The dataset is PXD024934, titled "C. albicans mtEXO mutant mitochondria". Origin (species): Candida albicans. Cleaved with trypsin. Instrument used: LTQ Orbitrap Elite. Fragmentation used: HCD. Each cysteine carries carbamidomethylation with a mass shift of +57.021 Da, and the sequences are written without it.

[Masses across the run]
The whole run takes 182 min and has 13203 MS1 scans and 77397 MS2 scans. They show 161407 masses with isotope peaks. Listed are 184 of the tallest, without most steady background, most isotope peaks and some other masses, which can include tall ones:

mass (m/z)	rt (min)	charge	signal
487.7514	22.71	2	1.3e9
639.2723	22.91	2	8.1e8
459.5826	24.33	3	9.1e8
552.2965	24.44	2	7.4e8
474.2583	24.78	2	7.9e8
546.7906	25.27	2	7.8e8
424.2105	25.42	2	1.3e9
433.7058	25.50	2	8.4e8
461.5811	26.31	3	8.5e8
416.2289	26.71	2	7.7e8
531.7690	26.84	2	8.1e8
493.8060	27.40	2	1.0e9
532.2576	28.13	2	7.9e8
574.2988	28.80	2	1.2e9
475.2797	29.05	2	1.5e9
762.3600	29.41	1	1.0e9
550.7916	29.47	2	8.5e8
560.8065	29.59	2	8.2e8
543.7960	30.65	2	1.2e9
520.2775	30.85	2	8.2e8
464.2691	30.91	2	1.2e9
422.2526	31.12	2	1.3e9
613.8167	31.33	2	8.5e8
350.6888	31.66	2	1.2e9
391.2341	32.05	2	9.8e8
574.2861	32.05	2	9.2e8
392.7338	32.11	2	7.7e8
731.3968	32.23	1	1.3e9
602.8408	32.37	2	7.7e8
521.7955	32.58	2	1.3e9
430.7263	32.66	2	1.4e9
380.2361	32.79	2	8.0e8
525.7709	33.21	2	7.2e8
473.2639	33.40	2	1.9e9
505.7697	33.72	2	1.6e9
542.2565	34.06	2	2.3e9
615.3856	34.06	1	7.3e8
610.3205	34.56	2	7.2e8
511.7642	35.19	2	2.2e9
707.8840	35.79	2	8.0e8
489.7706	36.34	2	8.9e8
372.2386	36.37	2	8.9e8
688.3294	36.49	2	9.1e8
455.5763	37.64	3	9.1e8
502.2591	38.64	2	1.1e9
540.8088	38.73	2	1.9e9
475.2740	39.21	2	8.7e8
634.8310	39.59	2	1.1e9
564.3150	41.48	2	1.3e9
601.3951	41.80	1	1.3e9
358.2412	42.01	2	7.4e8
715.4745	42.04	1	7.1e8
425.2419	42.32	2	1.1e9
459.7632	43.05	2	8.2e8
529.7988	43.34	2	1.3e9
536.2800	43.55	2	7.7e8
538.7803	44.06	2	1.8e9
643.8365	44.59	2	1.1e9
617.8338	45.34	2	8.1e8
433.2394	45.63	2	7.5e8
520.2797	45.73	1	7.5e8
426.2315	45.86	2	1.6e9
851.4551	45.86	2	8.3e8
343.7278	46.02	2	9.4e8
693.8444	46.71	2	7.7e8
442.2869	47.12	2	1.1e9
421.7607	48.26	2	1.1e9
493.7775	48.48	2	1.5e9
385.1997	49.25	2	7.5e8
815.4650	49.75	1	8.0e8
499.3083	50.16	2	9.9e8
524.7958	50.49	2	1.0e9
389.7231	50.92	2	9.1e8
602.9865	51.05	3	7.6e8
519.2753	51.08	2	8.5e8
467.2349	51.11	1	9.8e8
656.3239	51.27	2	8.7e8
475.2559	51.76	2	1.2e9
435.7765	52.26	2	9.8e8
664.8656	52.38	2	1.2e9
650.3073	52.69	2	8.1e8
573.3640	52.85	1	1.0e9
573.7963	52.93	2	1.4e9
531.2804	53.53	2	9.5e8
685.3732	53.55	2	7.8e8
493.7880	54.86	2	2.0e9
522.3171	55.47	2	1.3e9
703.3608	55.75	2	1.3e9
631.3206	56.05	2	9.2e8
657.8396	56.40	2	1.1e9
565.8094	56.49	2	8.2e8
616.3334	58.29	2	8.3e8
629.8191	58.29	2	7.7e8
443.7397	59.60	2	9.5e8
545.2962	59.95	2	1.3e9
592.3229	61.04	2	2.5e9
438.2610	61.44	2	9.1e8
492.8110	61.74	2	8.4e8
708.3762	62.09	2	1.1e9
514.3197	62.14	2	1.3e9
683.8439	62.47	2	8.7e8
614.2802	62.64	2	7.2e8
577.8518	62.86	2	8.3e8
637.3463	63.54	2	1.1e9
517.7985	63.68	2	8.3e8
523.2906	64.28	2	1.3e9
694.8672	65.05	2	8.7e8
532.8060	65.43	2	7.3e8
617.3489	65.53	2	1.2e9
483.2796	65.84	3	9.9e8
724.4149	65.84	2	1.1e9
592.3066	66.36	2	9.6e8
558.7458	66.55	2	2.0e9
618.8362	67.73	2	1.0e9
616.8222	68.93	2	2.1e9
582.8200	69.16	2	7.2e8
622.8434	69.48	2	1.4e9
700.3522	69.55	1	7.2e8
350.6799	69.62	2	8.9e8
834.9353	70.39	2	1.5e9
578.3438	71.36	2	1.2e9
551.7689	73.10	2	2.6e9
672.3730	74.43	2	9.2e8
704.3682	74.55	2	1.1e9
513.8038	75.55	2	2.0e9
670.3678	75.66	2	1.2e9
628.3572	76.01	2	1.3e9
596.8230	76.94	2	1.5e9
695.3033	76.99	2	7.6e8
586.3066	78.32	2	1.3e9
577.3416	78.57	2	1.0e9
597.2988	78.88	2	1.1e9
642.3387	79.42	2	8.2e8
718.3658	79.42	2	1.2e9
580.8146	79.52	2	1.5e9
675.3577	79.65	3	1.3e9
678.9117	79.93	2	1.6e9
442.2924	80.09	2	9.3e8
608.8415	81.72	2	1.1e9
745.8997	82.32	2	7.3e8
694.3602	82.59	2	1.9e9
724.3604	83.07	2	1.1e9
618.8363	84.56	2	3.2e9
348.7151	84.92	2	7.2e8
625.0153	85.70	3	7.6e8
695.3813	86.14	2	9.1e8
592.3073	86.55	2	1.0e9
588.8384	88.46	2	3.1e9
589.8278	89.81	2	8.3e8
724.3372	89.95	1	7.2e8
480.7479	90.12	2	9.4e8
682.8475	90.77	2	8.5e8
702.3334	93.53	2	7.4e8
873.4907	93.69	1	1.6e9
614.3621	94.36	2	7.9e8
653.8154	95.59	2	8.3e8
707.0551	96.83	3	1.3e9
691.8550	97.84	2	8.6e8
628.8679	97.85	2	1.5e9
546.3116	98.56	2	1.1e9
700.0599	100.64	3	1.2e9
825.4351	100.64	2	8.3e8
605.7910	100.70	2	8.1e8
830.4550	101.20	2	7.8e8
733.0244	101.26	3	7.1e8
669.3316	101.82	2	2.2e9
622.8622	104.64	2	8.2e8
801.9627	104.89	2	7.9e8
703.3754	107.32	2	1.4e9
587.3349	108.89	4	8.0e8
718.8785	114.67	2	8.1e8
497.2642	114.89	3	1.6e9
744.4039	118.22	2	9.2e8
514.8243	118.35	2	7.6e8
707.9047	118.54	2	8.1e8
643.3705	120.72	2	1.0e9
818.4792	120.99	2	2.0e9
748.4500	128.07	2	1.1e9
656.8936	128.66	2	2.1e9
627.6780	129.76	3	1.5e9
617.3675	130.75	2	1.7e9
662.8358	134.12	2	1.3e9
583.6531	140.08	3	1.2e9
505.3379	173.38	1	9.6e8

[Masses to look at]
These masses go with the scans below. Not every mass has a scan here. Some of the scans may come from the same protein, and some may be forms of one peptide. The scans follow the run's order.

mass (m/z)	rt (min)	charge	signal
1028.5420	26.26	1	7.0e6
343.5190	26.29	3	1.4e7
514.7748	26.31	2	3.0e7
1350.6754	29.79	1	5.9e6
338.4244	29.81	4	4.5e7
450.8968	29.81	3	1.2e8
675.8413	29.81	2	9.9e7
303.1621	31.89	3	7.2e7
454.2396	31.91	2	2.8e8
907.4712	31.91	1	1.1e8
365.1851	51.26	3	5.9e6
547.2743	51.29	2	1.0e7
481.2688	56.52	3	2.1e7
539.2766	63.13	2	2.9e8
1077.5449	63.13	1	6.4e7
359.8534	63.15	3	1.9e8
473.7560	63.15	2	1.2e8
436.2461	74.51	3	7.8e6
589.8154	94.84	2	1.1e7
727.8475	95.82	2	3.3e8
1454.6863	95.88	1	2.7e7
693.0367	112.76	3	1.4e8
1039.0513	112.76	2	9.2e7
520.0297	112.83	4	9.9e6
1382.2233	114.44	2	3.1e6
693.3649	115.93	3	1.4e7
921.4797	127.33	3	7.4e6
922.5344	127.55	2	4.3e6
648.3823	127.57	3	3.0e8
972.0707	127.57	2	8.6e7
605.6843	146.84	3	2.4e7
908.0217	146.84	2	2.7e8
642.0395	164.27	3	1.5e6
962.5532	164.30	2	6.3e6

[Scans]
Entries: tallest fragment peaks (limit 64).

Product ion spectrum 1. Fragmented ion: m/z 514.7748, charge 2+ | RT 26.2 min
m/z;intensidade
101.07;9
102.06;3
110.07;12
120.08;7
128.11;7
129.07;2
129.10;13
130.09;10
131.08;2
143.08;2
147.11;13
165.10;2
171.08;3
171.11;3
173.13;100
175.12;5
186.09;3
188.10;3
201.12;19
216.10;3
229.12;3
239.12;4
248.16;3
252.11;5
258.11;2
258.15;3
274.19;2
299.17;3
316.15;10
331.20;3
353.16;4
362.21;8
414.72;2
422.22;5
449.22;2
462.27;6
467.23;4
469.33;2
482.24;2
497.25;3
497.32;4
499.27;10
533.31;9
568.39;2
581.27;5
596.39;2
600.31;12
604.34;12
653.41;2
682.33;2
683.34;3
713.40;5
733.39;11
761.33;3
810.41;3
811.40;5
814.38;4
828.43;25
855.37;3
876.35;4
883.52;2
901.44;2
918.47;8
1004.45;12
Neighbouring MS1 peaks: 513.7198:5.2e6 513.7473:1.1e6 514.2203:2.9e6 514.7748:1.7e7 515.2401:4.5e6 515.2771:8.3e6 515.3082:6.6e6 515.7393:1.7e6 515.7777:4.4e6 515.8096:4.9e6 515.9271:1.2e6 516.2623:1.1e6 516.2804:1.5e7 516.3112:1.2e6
Putative IDs:
1) SIDLTHNTK, probability 0.99
Protein: NADH-cytochrome b5 reductase 2 (MCR1, Q59M70)
Assigned peaks: imm H 110.07 | y1-H2O 129.10 | y1-NH3 130.09 | y1 147.11 | a2 173.13 | NT-CO internal 188.10 | b2 201.12 | NT internal 216.10 | ID internal 229.12 | TH internal 239.12 | y2 248.16 | HN internal 252.11 | b3 316.15 | THN internal 353.16 | y3 362.21 | y7++ 414.72 | DLTH internal 467.23 | y4-NH3 482.24 | y4 499.27 | y5 600.31 | y6 713.40 | y7-H2O 810.41 | y7-NH3 811.40 | y7 828.43

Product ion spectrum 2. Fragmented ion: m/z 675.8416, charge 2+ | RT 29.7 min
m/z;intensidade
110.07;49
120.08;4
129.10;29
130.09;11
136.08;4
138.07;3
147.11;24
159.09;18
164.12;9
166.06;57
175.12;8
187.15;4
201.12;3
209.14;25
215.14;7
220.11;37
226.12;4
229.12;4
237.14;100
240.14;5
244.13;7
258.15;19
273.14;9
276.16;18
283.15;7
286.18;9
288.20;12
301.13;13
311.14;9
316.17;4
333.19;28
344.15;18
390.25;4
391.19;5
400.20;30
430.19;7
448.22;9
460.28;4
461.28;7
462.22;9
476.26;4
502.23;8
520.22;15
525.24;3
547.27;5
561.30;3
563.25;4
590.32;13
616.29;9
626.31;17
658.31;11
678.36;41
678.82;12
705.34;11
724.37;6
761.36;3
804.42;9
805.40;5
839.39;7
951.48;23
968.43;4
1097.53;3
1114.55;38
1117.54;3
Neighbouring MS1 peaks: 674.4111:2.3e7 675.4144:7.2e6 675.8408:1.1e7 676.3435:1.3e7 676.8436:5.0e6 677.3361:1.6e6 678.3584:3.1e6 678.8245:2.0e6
Putative IDs:
1) VHYFVDKADEK, probability 0.99
Protein: NADH-cytochrome b5 reductase 2 (MCR1, Q59M70)
Assigned peaks: imm H 110.07 | imm F 120.08 | y1-H2O 129.10 | y1-NH3 130.09 | imm Y 136.08 | y1 147.11 | a2 209.14 | b2 237.14 | DK internal 244.13 | y2-H2O 258.15 | HY-CO internal 273.14 | y2 276.16 | YF-CO internal 283.15 | HY internal 301.13 | YF internal 311.14 | y3 391.19 | b3 400.20 | DKAD internal 430.19 | y4 462.22 | YFVD internal 525.24 | b4 547.27 | y5 590.32 | y10++ 626.31 | y6 705.34 | b6 761.36 | y7 804.42 | y8 951.48 | y9-NH3 1097.53 | y9 1114.55

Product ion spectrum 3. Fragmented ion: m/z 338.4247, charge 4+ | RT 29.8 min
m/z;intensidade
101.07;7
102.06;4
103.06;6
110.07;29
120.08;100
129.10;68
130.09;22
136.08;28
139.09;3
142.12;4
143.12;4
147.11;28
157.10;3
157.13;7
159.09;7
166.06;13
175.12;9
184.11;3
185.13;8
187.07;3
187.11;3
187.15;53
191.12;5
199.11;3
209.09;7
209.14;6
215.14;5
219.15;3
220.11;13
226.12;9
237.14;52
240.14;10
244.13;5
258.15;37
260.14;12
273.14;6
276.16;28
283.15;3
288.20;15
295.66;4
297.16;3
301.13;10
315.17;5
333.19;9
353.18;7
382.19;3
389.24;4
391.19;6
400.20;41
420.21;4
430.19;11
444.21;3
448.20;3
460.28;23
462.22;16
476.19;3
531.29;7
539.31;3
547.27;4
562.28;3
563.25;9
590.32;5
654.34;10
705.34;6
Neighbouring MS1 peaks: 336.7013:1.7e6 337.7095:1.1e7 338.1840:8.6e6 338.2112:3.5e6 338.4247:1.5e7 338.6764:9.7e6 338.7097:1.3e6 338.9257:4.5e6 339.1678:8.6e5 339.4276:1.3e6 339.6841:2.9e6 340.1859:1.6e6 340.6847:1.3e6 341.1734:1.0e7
Same neutral mass as scan 2, in a different charge state and at about the same time. Recurring here: scan 2's b3, b4, y1, y2, y3, y4, y5 and y6.
Putative IDs:
1) VHYFVDKADEK, probability 0.99
Protein: NADH-cytochrome b5 reductase 2 (MCR1, Q59M70)
Assigned peaks: imm E 102.06 | imm H 110.07 | imm F 120.08 | y1-H2O 129.10 | y1-NH3 130.09 | imm Y 136.08 | y1 147.11 | AD internal 187.07 | a2 209.14 | b2 237.14 | DK internal 244.13 | y2-H2O 258.15 | HY-CO internal 273.14 | y2 276.16 | y5++ 295.66 | b7+++ 297.16 | HY internal 301.13 | DKA internal 315.17 | y6++ 353.18 | b3-H2O 382.19 | y3 391.19 | b3 400.20 | DKAD internal 430.19 | y4-H2O 444.21 | HYF internal 448.20 | y4 462.22 | b4 547.27 | y5 590.32 | y6 705.34

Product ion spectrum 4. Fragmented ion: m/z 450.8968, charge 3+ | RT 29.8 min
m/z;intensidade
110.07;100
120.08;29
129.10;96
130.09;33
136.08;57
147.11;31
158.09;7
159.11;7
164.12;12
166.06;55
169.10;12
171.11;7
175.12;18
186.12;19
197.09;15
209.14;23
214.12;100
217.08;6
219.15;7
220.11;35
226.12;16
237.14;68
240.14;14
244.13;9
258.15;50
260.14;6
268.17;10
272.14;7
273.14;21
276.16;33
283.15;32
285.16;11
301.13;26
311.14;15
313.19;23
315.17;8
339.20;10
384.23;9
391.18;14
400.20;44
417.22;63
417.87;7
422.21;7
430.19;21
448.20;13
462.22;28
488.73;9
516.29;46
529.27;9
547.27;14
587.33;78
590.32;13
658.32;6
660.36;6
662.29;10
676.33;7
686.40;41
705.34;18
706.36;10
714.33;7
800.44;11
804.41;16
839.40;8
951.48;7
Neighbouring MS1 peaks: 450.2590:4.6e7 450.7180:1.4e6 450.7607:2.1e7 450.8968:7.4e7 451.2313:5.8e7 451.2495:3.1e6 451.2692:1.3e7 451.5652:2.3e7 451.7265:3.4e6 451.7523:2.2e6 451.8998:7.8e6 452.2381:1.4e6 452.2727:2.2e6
The same neutral mass as scan 2, at another charge and at about the same time. The peaks in common include scan 2's y1, y2, y3, y4, y5, y6, y7 and y8.
Putative IDs:
1) VHYFVDKADEK, probability 0.99
Protein: NADH-cytochrome b5 reductase 2 (MCR1, Q59M70)
Assigned peaks: imm H 110.07 | imm F 120.08 | y1-H2O 129.10 | y1-NH3 130.09 | imm Y 136.08 | y1 147.11 | a2 209.14 | b2 237.14 | y2-H2O 258.15 | y2 276.16 | DKA internal 315.17 | y3 391.18 | b3 400.20 | y10+++ 417.87 | HYF internal 448.20 | y4 462.22 | b4 547.27 | y5 590.32 | y6 705.34 | y7 804.41 | y8 951.48
Likely interfering peptide: VNVAVGAGGR [z=2] - y1 175.12 | b2 214.12 | b3 313.19 | b4 384.23 | y5 417.22 | y6 516.29 | y7 587.33 | y8 686.40 | y9 800.44

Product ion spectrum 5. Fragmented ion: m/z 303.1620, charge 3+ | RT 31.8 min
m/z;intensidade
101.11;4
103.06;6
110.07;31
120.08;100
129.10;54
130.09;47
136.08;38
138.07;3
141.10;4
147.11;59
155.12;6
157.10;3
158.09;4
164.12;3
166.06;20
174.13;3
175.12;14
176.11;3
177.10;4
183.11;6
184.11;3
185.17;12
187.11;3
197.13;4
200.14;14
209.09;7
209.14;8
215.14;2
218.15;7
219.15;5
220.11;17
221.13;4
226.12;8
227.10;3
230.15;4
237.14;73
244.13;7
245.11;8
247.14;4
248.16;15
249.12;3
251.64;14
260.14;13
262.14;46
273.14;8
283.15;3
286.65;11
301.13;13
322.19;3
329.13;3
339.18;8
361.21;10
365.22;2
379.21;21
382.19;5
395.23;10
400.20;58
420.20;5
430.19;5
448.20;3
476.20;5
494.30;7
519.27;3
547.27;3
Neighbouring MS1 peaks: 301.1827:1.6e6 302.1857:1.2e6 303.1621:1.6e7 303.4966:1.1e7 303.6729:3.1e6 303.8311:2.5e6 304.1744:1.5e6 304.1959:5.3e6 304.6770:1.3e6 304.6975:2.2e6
Against scan 4, this peptide measures about 443.20 Da lighter. Shared peaks include scan 4's b2, b3, b4 and y1. Moved by the same mass: scan 4's y6 to 262.14 (y2 here), y7 to 361.21 (y3 here).
Putative IDs:
1) VHYFVDK, probability 0.99
Protein: NADH-cytochrome b5 reductase 2 (MCR1, Q59M70)
Assigned peaks: imm K 101.11 | imm H 110.07 | imm F 120.08 | y1-H2O 129.10 | y1-NH3 130.09 | imm Y 136.08 | y1 147.11 | a2 209.14 | FV-CO internal 219.15 | b2 237.14 | y2-H2O 244.13 | y2-NH3 245.11 | FV internal 247.14 | y2 262.14 | HY-CO internal 273.14 | HY internal 301.13 | y3 361.21 | b3-H2O 382.19 | b3 400.20 | HYF internal 448.20 | a4 519.27 | b4 547.27

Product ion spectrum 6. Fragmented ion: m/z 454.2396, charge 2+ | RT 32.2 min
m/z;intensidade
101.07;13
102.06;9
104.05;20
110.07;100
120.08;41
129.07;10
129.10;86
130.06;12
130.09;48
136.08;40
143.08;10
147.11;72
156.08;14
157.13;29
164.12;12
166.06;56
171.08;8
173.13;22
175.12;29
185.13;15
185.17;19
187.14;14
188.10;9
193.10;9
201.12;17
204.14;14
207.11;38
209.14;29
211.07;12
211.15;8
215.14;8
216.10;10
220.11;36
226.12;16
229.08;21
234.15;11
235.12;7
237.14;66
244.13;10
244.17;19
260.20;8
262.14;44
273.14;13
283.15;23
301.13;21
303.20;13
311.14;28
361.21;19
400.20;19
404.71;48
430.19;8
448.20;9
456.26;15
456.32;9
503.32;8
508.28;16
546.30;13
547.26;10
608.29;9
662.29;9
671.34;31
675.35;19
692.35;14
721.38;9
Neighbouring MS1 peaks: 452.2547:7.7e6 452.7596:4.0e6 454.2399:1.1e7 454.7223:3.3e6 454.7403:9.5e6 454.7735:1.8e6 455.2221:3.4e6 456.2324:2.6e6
The same neutral mass as scan 5, at another charge and at about the same time. Shared peaks include scan 5's b2, b3, b4, y1, y2 and y3.
Putative IDs:
1) VHYFVDK, probability 0.99
Protein: NADH-cytochrome b5 reductase 2 (MCR1, Q59M70)
Assigned peaks: imm H 110.07 | imm F 120.08 | y1-H2O 129.10 | y1-NH3 130.09 | imm Y 136.08 | y1 147.11 | a2 209.14 | b2 237.14 | y2-H2O 244.13 | y2 262.14 | HY-CO internal 273.14 | YF-CO internal 283.15 | HY internal 301.13 | YF internal 311.14 | y3 361.21 | b3 400.20 | y6++ 404.71 | HYF internal 448.20 | y4 508.28 | b4 547.26 | y5 671.34

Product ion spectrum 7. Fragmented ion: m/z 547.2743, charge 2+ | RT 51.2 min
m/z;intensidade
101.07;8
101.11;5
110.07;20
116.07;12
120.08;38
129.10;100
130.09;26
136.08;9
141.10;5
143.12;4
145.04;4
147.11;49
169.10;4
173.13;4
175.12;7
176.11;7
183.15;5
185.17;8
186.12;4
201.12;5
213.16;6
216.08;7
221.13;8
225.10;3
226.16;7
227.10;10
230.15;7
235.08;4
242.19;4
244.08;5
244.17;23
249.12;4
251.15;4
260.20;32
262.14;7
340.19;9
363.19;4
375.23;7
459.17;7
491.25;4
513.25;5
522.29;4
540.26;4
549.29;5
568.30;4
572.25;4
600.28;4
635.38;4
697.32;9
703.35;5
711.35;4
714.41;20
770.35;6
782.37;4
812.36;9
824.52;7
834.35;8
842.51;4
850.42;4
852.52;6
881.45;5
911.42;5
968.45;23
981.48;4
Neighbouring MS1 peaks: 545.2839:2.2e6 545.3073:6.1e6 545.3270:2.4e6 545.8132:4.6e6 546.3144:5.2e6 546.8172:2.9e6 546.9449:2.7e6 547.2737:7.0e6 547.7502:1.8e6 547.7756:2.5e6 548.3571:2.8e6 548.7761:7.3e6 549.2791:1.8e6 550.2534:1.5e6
Putative IDs:
1) M[Oxidation]SSHIFDLK, probability 0.99
Protein: NADH-cytochrome b5 reductase 2 (MCR1, Q59M70)
Assigned peaks: imm K 101.11 | imm H 110.07 | imm F 120.08 | y1-H2O 129.10 | y1-NH3 130.09 | y1 147.11 | b2 235.08 | y2-H2O 242.19 | y2 260.20 | y3 375.23 | b4 459.17 | HIFD internal 513.25 | y4 522.29 | b5 572.25 | y5 635.38 | b7-CH4SO 770.35 | b7 834.35

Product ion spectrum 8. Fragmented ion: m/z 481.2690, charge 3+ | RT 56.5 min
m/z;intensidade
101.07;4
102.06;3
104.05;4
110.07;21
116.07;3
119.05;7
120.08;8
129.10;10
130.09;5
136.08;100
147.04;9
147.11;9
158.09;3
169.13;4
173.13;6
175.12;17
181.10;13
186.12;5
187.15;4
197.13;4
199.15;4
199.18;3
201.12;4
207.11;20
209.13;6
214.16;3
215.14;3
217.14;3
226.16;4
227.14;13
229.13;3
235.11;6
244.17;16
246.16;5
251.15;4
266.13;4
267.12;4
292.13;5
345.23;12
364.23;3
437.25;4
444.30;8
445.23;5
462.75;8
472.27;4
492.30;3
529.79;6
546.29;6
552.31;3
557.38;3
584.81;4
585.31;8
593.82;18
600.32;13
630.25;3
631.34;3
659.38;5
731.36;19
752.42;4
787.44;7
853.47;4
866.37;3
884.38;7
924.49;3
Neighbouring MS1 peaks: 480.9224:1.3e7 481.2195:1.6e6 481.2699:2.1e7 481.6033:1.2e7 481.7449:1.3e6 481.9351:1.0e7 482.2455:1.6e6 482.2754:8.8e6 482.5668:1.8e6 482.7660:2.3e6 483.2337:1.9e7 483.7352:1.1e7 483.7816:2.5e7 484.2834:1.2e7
Putative IDs:
1) YQLLHQITSNPK, probability 0.99
Protein: NADH-cytochrome b5 reductase 2 (MCR1, Q59M70)
Assigned peaks: imm Q 101.07 | imm H 110.07 | y1-H2O 129.10 | y1-NH3 130.09 | imm Y 136.08 | y1 147.11 | y2-H2O 226.16 | y2-NH3 227.14 | y2 244.17 | b2 292.13 | LLH internal 364.23 | y8++ 462.75 | QLLH internal 492.30 | y5 546.29 | y6 659.38 | y7 787.44 | y8 924.49

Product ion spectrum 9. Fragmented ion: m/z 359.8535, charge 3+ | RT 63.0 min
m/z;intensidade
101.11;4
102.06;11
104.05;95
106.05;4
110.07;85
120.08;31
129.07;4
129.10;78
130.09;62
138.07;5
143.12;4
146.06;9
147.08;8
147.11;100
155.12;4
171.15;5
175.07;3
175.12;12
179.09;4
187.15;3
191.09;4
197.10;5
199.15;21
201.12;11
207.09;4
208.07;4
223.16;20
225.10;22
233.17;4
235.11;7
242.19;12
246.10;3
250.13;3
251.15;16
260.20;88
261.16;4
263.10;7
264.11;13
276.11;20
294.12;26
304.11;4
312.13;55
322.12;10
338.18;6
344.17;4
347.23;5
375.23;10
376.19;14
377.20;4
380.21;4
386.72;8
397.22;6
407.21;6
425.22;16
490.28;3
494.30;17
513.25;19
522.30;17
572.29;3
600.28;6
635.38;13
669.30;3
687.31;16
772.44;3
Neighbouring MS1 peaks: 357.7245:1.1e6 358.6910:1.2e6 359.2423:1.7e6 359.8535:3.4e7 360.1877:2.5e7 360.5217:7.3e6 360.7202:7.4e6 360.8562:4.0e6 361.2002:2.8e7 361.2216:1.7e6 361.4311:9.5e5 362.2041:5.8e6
Relative to scan 7, the neutral mass is about 16.00 Da lighter. The peaks in common include that scan's y1, y2, y3, y4 and y5.
Putative IDs:
1) MSSHIFDLK, probability 0.99
Protein: NADH-cytochrome b5 reductase 2 (MCR1, Q59M70)
Assigned peaks: imm K 101.11 | imm M 104.05 | imm H 110.07 | imm F 120.08 | y1-H2O 129.10 | y1-NH3 130.09 | SS-CO internal 147.08 | y1 147.11 | SS internal 175.07 | a2 191.09 | SH-CO internal 197.10 | SH-H2O internal 207.09 | HI-CO internal 223.16 | SH internal 225.10 | IF-CO internal 233.17 | FD-CO internal 235.11 | y2-H2O 242.19 | HI internal 251.15 | y2 260.20 | IF internal 261.16 | FD internal 263.10 | SSH-H2O internal 294.12 | SSH internal 312.13 | SHI internal 338.18 | y3 375.23 | IFD internal 376.19 | y6++ 386.72 | SSHI internal 425.22 | HIFD internal 513.25 | y4 522.30 | y5 635.38 | y6 772.44

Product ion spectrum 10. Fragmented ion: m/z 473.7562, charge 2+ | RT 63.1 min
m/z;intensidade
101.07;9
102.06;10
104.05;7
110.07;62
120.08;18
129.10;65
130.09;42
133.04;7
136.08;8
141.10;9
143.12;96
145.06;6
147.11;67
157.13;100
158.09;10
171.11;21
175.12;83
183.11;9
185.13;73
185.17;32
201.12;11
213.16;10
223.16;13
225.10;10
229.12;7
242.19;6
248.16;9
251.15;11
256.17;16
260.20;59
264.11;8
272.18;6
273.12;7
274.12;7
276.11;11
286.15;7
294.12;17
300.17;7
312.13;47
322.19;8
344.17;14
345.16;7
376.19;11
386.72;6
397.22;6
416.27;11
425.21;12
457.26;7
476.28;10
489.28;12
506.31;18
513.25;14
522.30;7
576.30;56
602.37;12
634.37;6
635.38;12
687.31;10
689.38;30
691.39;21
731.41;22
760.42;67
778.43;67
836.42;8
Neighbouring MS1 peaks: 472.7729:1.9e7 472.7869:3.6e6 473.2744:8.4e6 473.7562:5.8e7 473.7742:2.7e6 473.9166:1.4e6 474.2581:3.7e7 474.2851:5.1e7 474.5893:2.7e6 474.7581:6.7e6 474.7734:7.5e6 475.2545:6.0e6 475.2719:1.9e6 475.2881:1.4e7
Against scan 9, the neutral mass is about 131.04 Da lighter. The two peak together, so the shorter may have broken off the longer in the ion source. Recurring here: scan 9's y1, y2, y4, y5 and y6++.
Putative IDs:
1) SSHIFDLK, probability 0.98
Protein: NADH-cytochrome b5 reductase 2 (MCR1, Q59M70)
Assigned peaks: imm H 110.07 | imm F 120.08 | y1-H2O 129.10 | y1-NH3 130.09 | y1 147.11 | y2-H2O 242.19 | y2 260.20 | b3-H2O 294.12 | b3 312.13 | IFD internal 376.19 | y6++ 386.72 | a4 397.22 | b4 425.21 | HIFD internal 513.25 | y4 522.30 | y5 635.38 | b6 687.31

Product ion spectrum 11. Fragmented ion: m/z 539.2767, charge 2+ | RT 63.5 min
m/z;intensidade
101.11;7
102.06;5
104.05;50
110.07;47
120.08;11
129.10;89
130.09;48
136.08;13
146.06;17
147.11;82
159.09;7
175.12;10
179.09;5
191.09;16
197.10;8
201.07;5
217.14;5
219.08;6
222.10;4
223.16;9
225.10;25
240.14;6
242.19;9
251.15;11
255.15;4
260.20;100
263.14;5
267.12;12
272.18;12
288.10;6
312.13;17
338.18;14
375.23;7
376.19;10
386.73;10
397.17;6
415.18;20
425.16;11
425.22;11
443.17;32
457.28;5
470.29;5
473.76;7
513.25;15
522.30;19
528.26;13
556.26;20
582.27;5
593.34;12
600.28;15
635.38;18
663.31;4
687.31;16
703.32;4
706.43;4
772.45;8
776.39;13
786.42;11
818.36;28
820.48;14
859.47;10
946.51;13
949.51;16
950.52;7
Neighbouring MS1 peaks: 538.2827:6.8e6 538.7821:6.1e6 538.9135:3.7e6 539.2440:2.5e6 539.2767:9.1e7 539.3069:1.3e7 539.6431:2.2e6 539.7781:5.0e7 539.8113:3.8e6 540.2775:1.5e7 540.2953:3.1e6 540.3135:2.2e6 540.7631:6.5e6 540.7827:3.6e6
The same neutral mass as scan 9, in a different charge state. Shared peaks include that scan's y1, y2, y3, y4, y5, y6 and y6++.
Putative IDs:
1) MSSHIFDLK, probability 0.99
Protein: NADH-cytochrome b5 reductase 2 (MCR1, Q59M70)
Assigned peaks: imm K 101.11 | imm M 104.05 | imm H 110.07 | imm F 120.08 | y1-H2O 129.10 | y1-NH3 130.09 | y1 147.11 | a2 191.09 | SH-CO internal 197.10 | b2-H2O 201.07 | b2 219.08 | HI-CO internal 223.16 | SH internal 225.10 | y2-H2O 242.19 | HI internal 251.15 | y2 260.20 | b3-H2O 288.10 | SSH internal 312.13 | SHI internal 338.18 | y3 375.23 | IFD internal 376.19 | y6++ 386.73 | a4 415.18 | b4-H2O 425.16 | SSHI internal 425.22 | b4 443.17 | y8++ 473.76 | HIFD internal 513.25 | y4 522.30 | a5 528.26 | b5 556.26 | y5 635.38 | b6 703.32 | y6 772.45 | b7 818.36 | y7 859.47 | y8 946.51

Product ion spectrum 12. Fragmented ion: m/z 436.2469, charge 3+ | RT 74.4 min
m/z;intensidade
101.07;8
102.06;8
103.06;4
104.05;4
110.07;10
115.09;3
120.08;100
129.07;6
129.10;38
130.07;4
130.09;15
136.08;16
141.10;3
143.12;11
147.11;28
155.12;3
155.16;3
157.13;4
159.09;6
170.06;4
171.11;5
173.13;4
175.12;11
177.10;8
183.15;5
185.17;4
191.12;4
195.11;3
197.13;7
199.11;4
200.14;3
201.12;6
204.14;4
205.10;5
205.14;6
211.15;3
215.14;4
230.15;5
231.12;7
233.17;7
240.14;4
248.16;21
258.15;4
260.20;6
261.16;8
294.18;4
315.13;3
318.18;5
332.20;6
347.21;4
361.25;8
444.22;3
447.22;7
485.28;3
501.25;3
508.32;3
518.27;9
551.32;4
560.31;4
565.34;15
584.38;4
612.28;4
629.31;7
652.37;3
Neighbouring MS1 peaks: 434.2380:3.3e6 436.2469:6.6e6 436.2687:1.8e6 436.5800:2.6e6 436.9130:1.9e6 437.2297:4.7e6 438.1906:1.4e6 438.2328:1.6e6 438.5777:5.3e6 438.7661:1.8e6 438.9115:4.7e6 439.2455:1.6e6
Putative IDs:
1) KWEGQIGFITK, probability 0.98
Protein: NADH-cytochrome b5 reductase 2 (MCR1, Q59M70)
Assigned peaks: imm Q 101.07 | imm E 102.06 | imm F 120.08 | y1-H2O 129.10 | y1-NH3 130.09 | IG-CO internal 143.12 | y1 147.11 | imm W 159.09 | IG internal 171.11 | GF-CO internal 177.10 | IT-H2O internal 197.13 | GF internal 205.10 | IT internal 215.14 | y2-H2O 230.15 | y2 248.16 | EGQ internal 315.13 | IGF internal 318.18 | y3 361.25 | b3 444.22 | b4 501.25 | y4 508.32 | y5 565.34 | b5-NH3 612.28 | b5 629.31

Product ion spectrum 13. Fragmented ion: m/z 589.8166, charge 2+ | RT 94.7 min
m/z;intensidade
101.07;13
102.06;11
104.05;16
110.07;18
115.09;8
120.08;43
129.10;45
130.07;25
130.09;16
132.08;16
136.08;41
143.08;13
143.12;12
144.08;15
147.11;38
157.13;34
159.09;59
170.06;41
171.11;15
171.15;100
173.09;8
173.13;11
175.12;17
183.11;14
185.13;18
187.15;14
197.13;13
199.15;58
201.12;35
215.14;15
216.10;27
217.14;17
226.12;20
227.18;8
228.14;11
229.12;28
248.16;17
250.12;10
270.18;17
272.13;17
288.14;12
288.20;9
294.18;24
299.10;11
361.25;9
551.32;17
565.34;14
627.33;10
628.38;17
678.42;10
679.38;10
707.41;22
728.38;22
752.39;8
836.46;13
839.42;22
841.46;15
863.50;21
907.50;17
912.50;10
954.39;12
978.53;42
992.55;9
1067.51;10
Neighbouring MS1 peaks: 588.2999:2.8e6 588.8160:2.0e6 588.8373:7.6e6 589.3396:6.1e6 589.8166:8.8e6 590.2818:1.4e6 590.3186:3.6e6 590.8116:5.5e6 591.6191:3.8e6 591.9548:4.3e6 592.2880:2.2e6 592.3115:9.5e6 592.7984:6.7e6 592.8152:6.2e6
Against scan 12, the neutral mass is about 128.10 Da lighter. Recurring here: that scan's y1, y2, y3 and y5.
Putative IDs:
1) WEGQIGFITK, probability 0.99
Protein: NADH-cytochrome b5 reductase 2 (MCR1, Q59M70)
Assigned peaks: imm Q 101.07 | imm E 102.06 | imm F 120.08 | y1-H2O 129.10 | y1-NH3 130.09 | y1 147.11 | imm W 159.09 | y2 248.16 | a2 288.14 | y3 361.25 | y5 565.34 | y6 678.42 | y8 863.50 | y9 992.55
Likely interfering peptide: VVAAEGVGSLFK [z=2] - b2 199.15 | b3 270.18 | y2 294.18 | y5 551.32 | y7 707.41 | y8 836.46 | y9 907.50 | y10 978.53

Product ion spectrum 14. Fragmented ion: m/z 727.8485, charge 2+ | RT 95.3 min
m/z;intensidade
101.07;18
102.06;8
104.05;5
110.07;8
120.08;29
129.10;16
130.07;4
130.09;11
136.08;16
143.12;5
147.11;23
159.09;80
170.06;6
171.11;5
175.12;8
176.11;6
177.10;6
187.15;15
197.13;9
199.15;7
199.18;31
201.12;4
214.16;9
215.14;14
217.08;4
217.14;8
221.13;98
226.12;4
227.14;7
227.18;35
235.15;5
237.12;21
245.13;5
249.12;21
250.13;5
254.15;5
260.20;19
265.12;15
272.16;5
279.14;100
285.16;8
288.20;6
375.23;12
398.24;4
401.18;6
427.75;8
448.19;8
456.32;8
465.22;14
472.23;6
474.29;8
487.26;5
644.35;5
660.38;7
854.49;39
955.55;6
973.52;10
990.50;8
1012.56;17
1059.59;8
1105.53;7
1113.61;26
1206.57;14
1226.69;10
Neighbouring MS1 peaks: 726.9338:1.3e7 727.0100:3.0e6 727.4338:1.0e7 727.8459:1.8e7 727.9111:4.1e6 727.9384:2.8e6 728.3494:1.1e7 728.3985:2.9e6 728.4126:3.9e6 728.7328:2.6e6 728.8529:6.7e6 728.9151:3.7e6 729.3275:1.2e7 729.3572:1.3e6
Putative IDs:
1) TFTDSNEWVDLK, probability 0.99
Protein: NADH-cytochrome b5 reductase 2 (MCR1, Q59M70)
Assigned peaks: imm E 102.06 | imm F 120.08 | y1-H2O 129.10 | y1-NH3 130.09 | y1 147.11 | imm W 159.09 | a2 221.13 | b2 249.12 | y2 260.20 | y3 375.23 | WVD internal 401.18 | y4 474.29 | y5 660.38 | y8 990.50 | y9 1105.53 | y10 1206.57
Likely interfering peptide: LLITGTPLQNNLR [z=2] - y1 175.12 | b2 227.18 | y2 288.20 | y5 644.35 | y7 854.49 | y9 1012.56 | y10 1113.61 | y11 1226.69

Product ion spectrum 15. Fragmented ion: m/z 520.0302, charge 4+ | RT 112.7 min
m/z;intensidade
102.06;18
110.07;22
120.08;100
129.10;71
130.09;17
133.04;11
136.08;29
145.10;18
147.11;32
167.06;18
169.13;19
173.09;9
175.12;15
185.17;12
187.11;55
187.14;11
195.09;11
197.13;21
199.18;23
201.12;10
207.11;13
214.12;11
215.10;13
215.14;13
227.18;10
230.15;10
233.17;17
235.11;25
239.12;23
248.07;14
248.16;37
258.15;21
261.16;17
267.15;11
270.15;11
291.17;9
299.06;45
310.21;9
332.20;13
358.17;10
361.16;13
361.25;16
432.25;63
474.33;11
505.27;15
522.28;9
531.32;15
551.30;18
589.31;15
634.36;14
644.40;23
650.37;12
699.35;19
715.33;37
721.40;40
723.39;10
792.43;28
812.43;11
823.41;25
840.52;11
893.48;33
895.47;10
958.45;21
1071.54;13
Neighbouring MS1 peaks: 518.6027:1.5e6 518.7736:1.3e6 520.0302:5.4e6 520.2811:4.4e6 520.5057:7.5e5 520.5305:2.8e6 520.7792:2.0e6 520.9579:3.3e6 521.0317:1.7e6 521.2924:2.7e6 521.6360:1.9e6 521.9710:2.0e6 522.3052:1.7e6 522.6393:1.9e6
Putative IDs:
1) LKDENDVSGLITASCLLTK, probability 0.99
Protein: NADH-cytochrome b5 reductase 2 (MCR1, Q59M70)
Assigned peaks: imm E 102.06 | y1-H2O 129.10 | y1-NH3 130.09 | imm C(cam) 133.04 | y1 147.11 | y2-H2O 230.15 | y2 248.16 | SGL internal 258.15 | b6++ 358.17 | SCL internal 361.16 | y3 361.25 | y4 474.33 | y5 634.36 | b6 715.33 | y6 721.40 | y7 792.43 | y8 893.48 | b9 958.45 | b10 1071.54
Likely interfering peptide: THVNVVVIGHVDSGK [z=3] - b2 239.12 | y3 291.17 | y5 505.27 | b5 551.30 | b6 650.37 | y7 699.35 | y8 812.43

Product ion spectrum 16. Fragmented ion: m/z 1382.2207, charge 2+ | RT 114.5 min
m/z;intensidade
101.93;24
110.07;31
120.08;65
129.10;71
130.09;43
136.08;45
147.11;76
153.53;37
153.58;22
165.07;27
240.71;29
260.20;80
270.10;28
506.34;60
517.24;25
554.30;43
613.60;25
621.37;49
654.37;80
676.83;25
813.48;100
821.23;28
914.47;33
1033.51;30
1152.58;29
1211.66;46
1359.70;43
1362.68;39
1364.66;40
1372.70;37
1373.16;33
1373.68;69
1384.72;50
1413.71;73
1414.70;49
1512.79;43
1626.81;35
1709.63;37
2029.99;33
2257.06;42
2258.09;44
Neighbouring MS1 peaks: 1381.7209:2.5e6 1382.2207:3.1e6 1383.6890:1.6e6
Putative IDs:
1) GNNVIRPYTPVSDVNQSGEIDFVIK selected as M+2, probability 0.85
2) another sequence or form, probability 0.15
Protein: NADH-cytochrome b5 reductase 2 (MCR1, Q59M70)
Assigned peaks: imm F 120.08 | y1-H2O 129.10 | y1-NH3 130.09 | imm Y 136.08 | y1 147.11 | y2 260.20 | y4 506.34 | y5 621.37 | b6 654.37 | b8 914.47 | b11 1211.66 | precursor-NH3++ 1372.70 | b13 1413.71 | b14 1512.79 | b15 1626.81

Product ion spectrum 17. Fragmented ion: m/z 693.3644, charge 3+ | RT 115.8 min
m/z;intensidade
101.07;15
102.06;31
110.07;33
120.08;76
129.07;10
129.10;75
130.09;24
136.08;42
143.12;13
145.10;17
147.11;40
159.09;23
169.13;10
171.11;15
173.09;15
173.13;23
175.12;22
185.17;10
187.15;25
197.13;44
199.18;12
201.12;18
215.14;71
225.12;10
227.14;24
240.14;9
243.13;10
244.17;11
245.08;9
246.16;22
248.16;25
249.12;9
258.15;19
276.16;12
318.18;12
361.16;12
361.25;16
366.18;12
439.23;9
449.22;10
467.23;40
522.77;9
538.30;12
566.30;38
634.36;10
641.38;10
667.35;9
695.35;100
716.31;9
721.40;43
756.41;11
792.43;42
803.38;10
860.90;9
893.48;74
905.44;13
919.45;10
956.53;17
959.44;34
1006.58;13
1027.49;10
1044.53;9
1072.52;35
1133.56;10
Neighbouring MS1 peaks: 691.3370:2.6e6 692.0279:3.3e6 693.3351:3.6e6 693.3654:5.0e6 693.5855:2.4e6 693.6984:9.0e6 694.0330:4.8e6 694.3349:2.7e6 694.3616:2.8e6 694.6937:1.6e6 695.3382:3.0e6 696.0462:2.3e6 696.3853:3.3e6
Compared with scan 15, this peptide measures about 0.98 Da heavier. Recurring here: scan 15's y1, y2, y3, y5, y6, y7 and y8. Moved by the same mass: that scan's b6 to 716.31, b9 to 959.44, b10 to 1072.52.
Putative IDs:
1) LKDEN[Deamidated]DVSGLITASCLLTK, probability 0.90
Protein: NADH-cytochrome b5 reductase 2 (MCR1, Q59M70)
Assigned peaks: imm E 102.06 | y1-H2O 129.10 | y1-NH3 130.09 | y1 147.11 | SGL-H2O internal 240.14 | y2 248.16 | SGL internal 258.15 | SCL internal 361.16 | y3 361.25 | y5 634.36 | b6 716.31 | y6 721.40 | y7 792.43 | y8 893.48 | b9 959.44 | a10 1044.53 | b10 1072.52

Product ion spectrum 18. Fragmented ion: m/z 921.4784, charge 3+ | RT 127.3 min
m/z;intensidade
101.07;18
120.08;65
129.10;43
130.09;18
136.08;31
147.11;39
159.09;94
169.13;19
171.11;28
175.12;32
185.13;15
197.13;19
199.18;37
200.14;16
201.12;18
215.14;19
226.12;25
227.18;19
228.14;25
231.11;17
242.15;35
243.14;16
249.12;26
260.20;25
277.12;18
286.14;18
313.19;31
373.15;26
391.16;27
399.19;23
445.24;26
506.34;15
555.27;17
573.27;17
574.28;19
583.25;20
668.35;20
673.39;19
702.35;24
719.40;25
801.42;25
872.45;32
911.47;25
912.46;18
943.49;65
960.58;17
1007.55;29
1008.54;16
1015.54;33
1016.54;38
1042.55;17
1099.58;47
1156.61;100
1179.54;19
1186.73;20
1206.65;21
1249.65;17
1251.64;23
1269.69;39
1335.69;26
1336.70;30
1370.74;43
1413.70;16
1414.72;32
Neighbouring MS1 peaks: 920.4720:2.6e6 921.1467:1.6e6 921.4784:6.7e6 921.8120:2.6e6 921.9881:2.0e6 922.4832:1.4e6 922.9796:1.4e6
Putative IDs:
1) GN[Deamidated]NVIRPYTPVSDVNQSGEIDFVIK, probability 0.25
2) GNN[Deamidated]VIRPYTPVSDVNQSGEIDFVIK, probability 0.10
3) another sequence or form, probability 0.65
Protein: NADH-cytochrome b5 reductase 2 (MCR1, Q59M70), if the peptide is right
Assigned peaks (best match): imm Q 101.07 | imm F 120.08 | y1-H2O 129.10 | y1-NH3 130.09 | imm Y 136.08 | y1 147.11 | y2 260.20 | y4 506.34 | y9 1007.55 | b9 1016.54 | y11 1249.65 | b13 1414.72

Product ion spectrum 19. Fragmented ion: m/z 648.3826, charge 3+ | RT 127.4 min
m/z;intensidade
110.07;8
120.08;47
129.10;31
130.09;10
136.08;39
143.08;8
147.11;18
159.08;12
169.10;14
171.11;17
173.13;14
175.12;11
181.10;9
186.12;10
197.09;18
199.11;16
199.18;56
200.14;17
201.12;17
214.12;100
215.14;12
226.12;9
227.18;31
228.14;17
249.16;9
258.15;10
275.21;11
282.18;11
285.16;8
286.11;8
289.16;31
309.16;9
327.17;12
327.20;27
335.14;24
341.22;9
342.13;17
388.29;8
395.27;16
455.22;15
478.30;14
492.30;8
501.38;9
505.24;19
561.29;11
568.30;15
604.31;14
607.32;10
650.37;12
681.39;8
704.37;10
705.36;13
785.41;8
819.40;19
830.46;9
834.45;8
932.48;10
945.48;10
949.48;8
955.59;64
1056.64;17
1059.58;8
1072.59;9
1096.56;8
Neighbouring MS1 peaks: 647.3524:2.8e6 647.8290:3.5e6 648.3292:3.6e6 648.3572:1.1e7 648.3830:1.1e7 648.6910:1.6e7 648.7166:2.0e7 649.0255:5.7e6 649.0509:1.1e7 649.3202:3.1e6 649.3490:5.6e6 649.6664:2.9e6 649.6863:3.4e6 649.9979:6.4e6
Putative IDs:
1) VNLIYGNLTPEDILLKK, probability 0.99
Protein: NADH-cytochrome b5 reductase 2 (MCR1, Q59M70)
Assigned peaks: y1-H2O 129.10 | y1-NH3 130.09 | imm Y 136.08 | y1 147.11 | a2 186.12 | b2-NH3 197.09 | b2 214.12 | y2 275.21 | GNL internal 285.16 | b3 327.20 | YGN internal 335.14 | NLI internal 341.22 | PED internal 342.13 | y3 388.29 | PEDI internal 455.22 | y8++ 478.30 | y4 501.38 | PEDIL internal 568.30 | PEDILL internal 681.39 | y8 955.59 | y9 1056.64
Likely interfering peptide: IILDNDTLLLNTVTDNR [z=3] - y1 175.12 | b2 227.18 | y2 289.16 | y4 505.24 | y5 604.31 | y6 705.36 | b7 785.41 | y7 819.40 | y8 932.48

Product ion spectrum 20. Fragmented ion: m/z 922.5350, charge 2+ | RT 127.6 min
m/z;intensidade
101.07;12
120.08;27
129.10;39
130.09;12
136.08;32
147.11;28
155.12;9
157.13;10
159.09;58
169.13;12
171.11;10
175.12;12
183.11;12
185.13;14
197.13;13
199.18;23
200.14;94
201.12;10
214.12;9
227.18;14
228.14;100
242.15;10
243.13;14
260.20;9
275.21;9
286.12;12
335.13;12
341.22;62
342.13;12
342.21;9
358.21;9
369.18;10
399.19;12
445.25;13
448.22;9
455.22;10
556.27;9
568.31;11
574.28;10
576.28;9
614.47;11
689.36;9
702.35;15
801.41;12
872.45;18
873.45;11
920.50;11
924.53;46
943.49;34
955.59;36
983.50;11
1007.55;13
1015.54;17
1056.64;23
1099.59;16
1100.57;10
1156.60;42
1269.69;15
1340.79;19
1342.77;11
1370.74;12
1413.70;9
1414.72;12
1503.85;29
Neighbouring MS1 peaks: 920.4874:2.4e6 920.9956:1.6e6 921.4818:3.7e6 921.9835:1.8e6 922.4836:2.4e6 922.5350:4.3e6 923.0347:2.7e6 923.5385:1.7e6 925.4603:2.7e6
Relative to scan 19, the neutral mass is about 99.07 Da lighter. The two peak together, so the shorter may have broken off the longer in the ion source. Recurring here: that scan's y1, y2, y8 and y9. Shifted by that mass: scan 19's b3 to 228.14 (b2 here).
Putative IDs:
1) NLIYGNLTPEDILLKK, probability 0.99
Protein: NADH-cytochrome b5 reductase 2 (MCR1, Q59M70)
Assigned peaks: y1-H2O 129.10 | y1-NH3 130.09 | imm Y 136.08 | y1 147.11 | a2 200.14 | b2 228.14 | y2 275.21 | b3 341.22 | PED internal 342.13 | DIL internal 342.21 | IYGN internal 448.22 | PEDI internal 455.22 | y5 614.47 | b8-NH3 872.45 | y8 955.59 | y9 1056.64 | y12 1340.79 | y13 1503.85

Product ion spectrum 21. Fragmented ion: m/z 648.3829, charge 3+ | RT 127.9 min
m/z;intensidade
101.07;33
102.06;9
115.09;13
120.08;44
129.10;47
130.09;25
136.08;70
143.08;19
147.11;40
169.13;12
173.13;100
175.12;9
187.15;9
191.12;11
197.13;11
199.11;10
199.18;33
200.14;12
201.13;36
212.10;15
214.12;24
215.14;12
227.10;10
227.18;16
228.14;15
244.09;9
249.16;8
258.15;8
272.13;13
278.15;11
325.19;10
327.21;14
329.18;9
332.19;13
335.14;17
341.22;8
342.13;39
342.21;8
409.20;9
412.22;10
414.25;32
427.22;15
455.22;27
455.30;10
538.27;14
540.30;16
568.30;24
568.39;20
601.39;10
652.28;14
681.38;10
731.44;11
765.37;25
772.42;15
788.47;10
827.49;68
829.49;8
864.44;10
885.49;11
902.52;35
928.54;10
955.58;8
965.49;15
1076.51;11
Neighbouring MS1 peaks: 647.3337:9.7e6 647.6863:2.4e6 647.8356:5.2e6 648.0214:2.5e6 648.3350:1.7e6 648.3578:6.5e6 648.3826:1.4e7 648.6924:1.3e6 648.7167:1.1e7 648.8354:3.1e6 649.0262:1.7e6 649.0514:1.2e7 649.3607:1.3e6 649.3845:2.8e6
Putative IDs:
1) KVNLIYGNLTPEDILLK, probability 0.99
Protein: NADH-cytochrome b5 reductase 2 (MCR1, Q59M70)
Assigned peaks: imm E 102.06 | y1-H2O 129.10 | y1-NH3 130.09 | imm Y 136.08 | y1 147.11 | y3++ 187.15 | b3-NH3 325.19 | VNL internal 327.21 | NLT internal 329.18 | YGN internal 335.14 | NLI internal 341.22 | PED internal 342.13 | b3 342.21 | y7++ 414.25 | PEDI internal 455.22 | b4 455.30 | PEDIL internal 568.30 | b5 568.39 | y5 601.39 | PEDILL internal 681.38 | b6 731.44 | b7 788.47 | y7 827.49 | b8-NH3 885.49 | b8 902.52 | y8 928.54

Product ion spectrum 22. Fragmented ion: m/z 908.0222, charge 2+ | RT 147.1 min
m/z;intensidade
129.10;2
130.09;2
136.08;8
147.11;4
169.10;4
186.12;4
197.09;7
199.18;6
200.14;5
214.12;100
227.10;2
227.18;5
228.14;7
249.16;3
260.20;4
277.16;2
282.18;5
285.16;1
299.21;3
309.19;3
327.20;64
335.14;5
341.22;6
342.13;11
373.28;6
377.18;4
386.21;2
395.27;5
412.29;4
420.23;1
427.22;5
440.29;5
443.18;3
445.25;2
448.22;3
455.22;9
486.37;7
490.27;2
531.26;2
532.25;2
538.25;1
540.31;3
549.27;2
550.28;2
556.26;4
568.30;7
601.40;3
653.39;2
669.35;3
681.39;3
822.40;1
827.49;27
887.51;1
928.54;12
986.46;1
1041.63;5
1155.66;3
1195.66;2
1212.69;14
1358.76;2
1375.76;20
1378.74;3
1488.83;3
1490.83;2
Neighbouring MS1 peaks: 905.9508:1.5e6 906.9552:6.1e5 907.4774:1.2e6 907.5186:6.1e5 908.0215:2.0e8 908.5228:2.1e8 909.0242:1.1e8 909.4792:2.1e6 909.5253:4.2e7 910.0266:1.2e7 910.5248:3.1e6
Relative to scan 19, the neutral mass is about 128.10 Da lighter. Recurring here: scan 19's b2, b3 and y1. Shifted by that mass: that scan's y3 to 260.20 (y2 here), y4 to 373.28 (y3 here), y8 to 827.49 (y7 here), y9 to 928.54 (y8 here).
Putative IDs:
1) VNLIYGNLTPEDILLK, probability 0.99
Protein: NADH-cytochrome b5 reductase 2 (MCR1, Q59M70)
Assigned peaks: y1-H2O 129.10 | y1-NH3 130.09 | imm Y 136.08 | y1 147.11 | a2 186.12 | b2-NH3 197.09 | LI-CO internal 199.18 | NL-CO internal 200.14 | b2 214.12 | PE internal 227.10 | LI internal 227.18 | NL internal 228.14 | IY-CO internal 249.16 | y2 260.20 | IY internal 277.16 | GNL internal 285.16 | a3 299.21 | b3-H2O 309.19 | b3 327.20 | YGN internal 335.14 | NLI internal 341.22 | PED internal 342.13 | y3 373.28 | GNLT internal 386.21 | a4 412.29 | b4 440.29 | TPED internal 443.18 | IYGN internal 448.22 | PEDI internal 455.22 | y4 486.37 | PEDIL internal 568.30 | y5 601.40 | PEDILL internal 681.39 | y7 827.49 | b8 887.51 | y8 928.54 | y9 1041.63 | y10 1155.66 | y11-NH3 1195.66 | y11 1212.69 | y12 1375.76 | y13 1488.83

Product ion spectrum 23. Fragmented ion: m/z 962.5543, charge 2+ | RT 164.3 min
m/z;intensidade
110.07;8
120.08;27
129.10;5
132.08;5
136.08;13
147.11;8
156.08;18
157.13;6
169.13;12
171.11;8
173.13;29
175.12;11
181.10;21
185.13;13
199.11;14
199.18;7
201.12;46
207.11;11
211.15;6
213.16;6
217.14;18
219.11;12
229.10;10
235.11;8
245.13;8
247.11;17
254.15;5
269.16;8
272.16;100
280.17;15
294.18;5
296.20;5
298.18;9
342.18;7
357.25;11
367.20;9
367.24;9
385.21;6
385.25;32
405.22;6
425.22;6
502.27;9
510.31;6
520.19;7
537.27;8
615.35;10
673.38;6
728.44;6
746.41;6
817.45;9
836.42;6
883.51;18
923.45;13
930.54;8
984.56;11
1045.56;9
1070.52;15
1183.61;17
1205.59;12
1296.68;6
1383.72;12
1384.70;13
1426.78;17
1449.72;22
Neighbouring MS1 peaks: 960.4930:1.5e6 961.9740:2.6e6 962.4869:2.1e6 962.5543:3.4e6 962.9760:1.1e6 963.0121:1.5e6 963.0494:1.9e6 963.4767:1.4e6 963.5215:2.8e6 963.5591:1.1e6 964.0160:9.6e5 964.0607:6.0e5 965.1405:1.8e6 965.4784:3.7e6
Putative IDs:
1) SIALIGGGTGITPLYQLLH, probability 0.99
Protein: NADH-cytochrome b5 reductase 2 (MCR1, Q59M70)
Assigned peaks: imm H 110.07 | imm Y 136.08 | y1 156.08 | a2 173.13 | b2 201.12 | b3-H2O 254.15 | y2 269.16 | b3 272.16 | a4 357.25 | b4-H2O 367.24 | b4 385.25 | LYQ internal 405.22 | PLYQ internal 502.27 | y4 510.31 | PLYQL internal 615.35 | PLYQLL internal 728.44 | y7 883.51 | y8 984.56 | y14 1426.78

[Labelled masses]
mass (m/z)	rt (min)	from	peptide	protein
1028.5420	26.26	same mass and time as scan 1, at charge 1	SIDLTHNTK	MCR1
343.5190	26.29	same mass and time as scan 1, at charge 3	SIDLTHNTK	MCR1
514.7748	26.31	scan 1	SIDLTHNTK	MCR1
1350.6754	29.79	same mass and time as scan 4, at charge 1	VHYFVDKADEK	MCR1
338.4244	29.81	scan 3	VHYFVDKADEK	MCR1
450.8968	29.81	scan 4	VHYFVDKADEK	MCR1
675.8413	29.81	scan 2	VHYFVDKADEK	MCR1
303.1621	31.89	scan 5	VHYFVDK	MCR1
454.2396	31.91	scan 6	VHYFVDK	MCR1
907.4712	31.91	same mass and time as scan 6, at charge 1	VHYFVDK	MCR1
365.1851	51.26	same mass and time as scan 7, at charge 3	M[Oxidation]SSHIFDLK	MCR1
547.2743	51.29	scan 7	M[Oxidation]SSHIFDLK	MCR1
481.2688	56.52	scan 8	YQLLHQITSNPK	MCR1
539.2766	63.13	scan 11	MSSHIFDLK	MCR1
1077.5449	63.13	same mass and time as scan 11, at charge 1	MSSHIFDLK	MCR1
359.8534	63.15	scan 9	MSSHIFDLK	MCR1
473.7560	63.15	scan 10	SSHIFDLK	MCR1
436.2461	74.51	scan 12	KWEGQIGFITK	MCR1
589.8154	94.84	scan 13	WEGQIGFITK	MCR1
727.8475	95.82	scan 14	TFTDSNEWVDLK	MCR1
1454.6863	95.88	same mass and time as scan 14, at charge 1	TFTDSNEWVDLK	MCR1
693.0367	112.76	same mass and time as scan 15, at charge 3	LKDENDVSGLITASCLLTK	MCR1
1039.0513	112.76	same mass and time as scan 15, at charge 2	LKDENDVSGLITASCLLTK	MCR1
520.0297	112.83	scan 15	LKDENDVSGLITASCLLTK	MCR1
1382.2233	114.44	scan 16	GNNVIRPYTPVSDVNQSGEIDFVIK selected as M+2	MCR1
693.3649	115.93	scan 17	LKDEN[Deamidated]DVSGLITASCLLTK	MCR1
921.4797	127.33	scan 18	GN[Deamidated]NVIRPYTPVSDVNQSGEIDFVIK (only a guess)	MCR1, if the peptide is right
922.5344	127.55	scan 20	NLIYGNLTPEDILLKK	MCR1
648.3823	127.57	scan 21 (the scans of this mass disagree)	KVNLIYGNLTPEDILLK	MCR1
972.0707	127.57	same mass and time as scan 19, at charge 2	VNLIYGNLTPEDILLKK	MCR1
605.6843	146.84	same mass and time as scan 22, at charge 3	VNLIYGNLTPEDILLK	MCR1
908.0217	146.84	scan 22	VNLIYGNLTPEDILLK	MCR1
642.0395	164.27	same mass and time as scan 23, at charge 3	SIALIGGGTGITPLYQLLH	MCR1
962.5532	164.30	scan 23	SIALIGGGTGITPLYQLLH	MCR1

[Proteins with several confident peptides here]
- Scans 1, 2, 3, 4, 5, 6, 7, 8, 9, 10, 11, 12, 13, 14, 15, 16, 17, 19, 20, 21, 22 and 23: 16 peptides of NADH-cytochrome b5 reductase 2 (MCR1, Q59M70). These scans cover residues 46-57, 61-69, 75-93, 99-123, 130-138, 161-186, 190-207 and 222-243 of its 301 residues. Scan 18 may belong here too.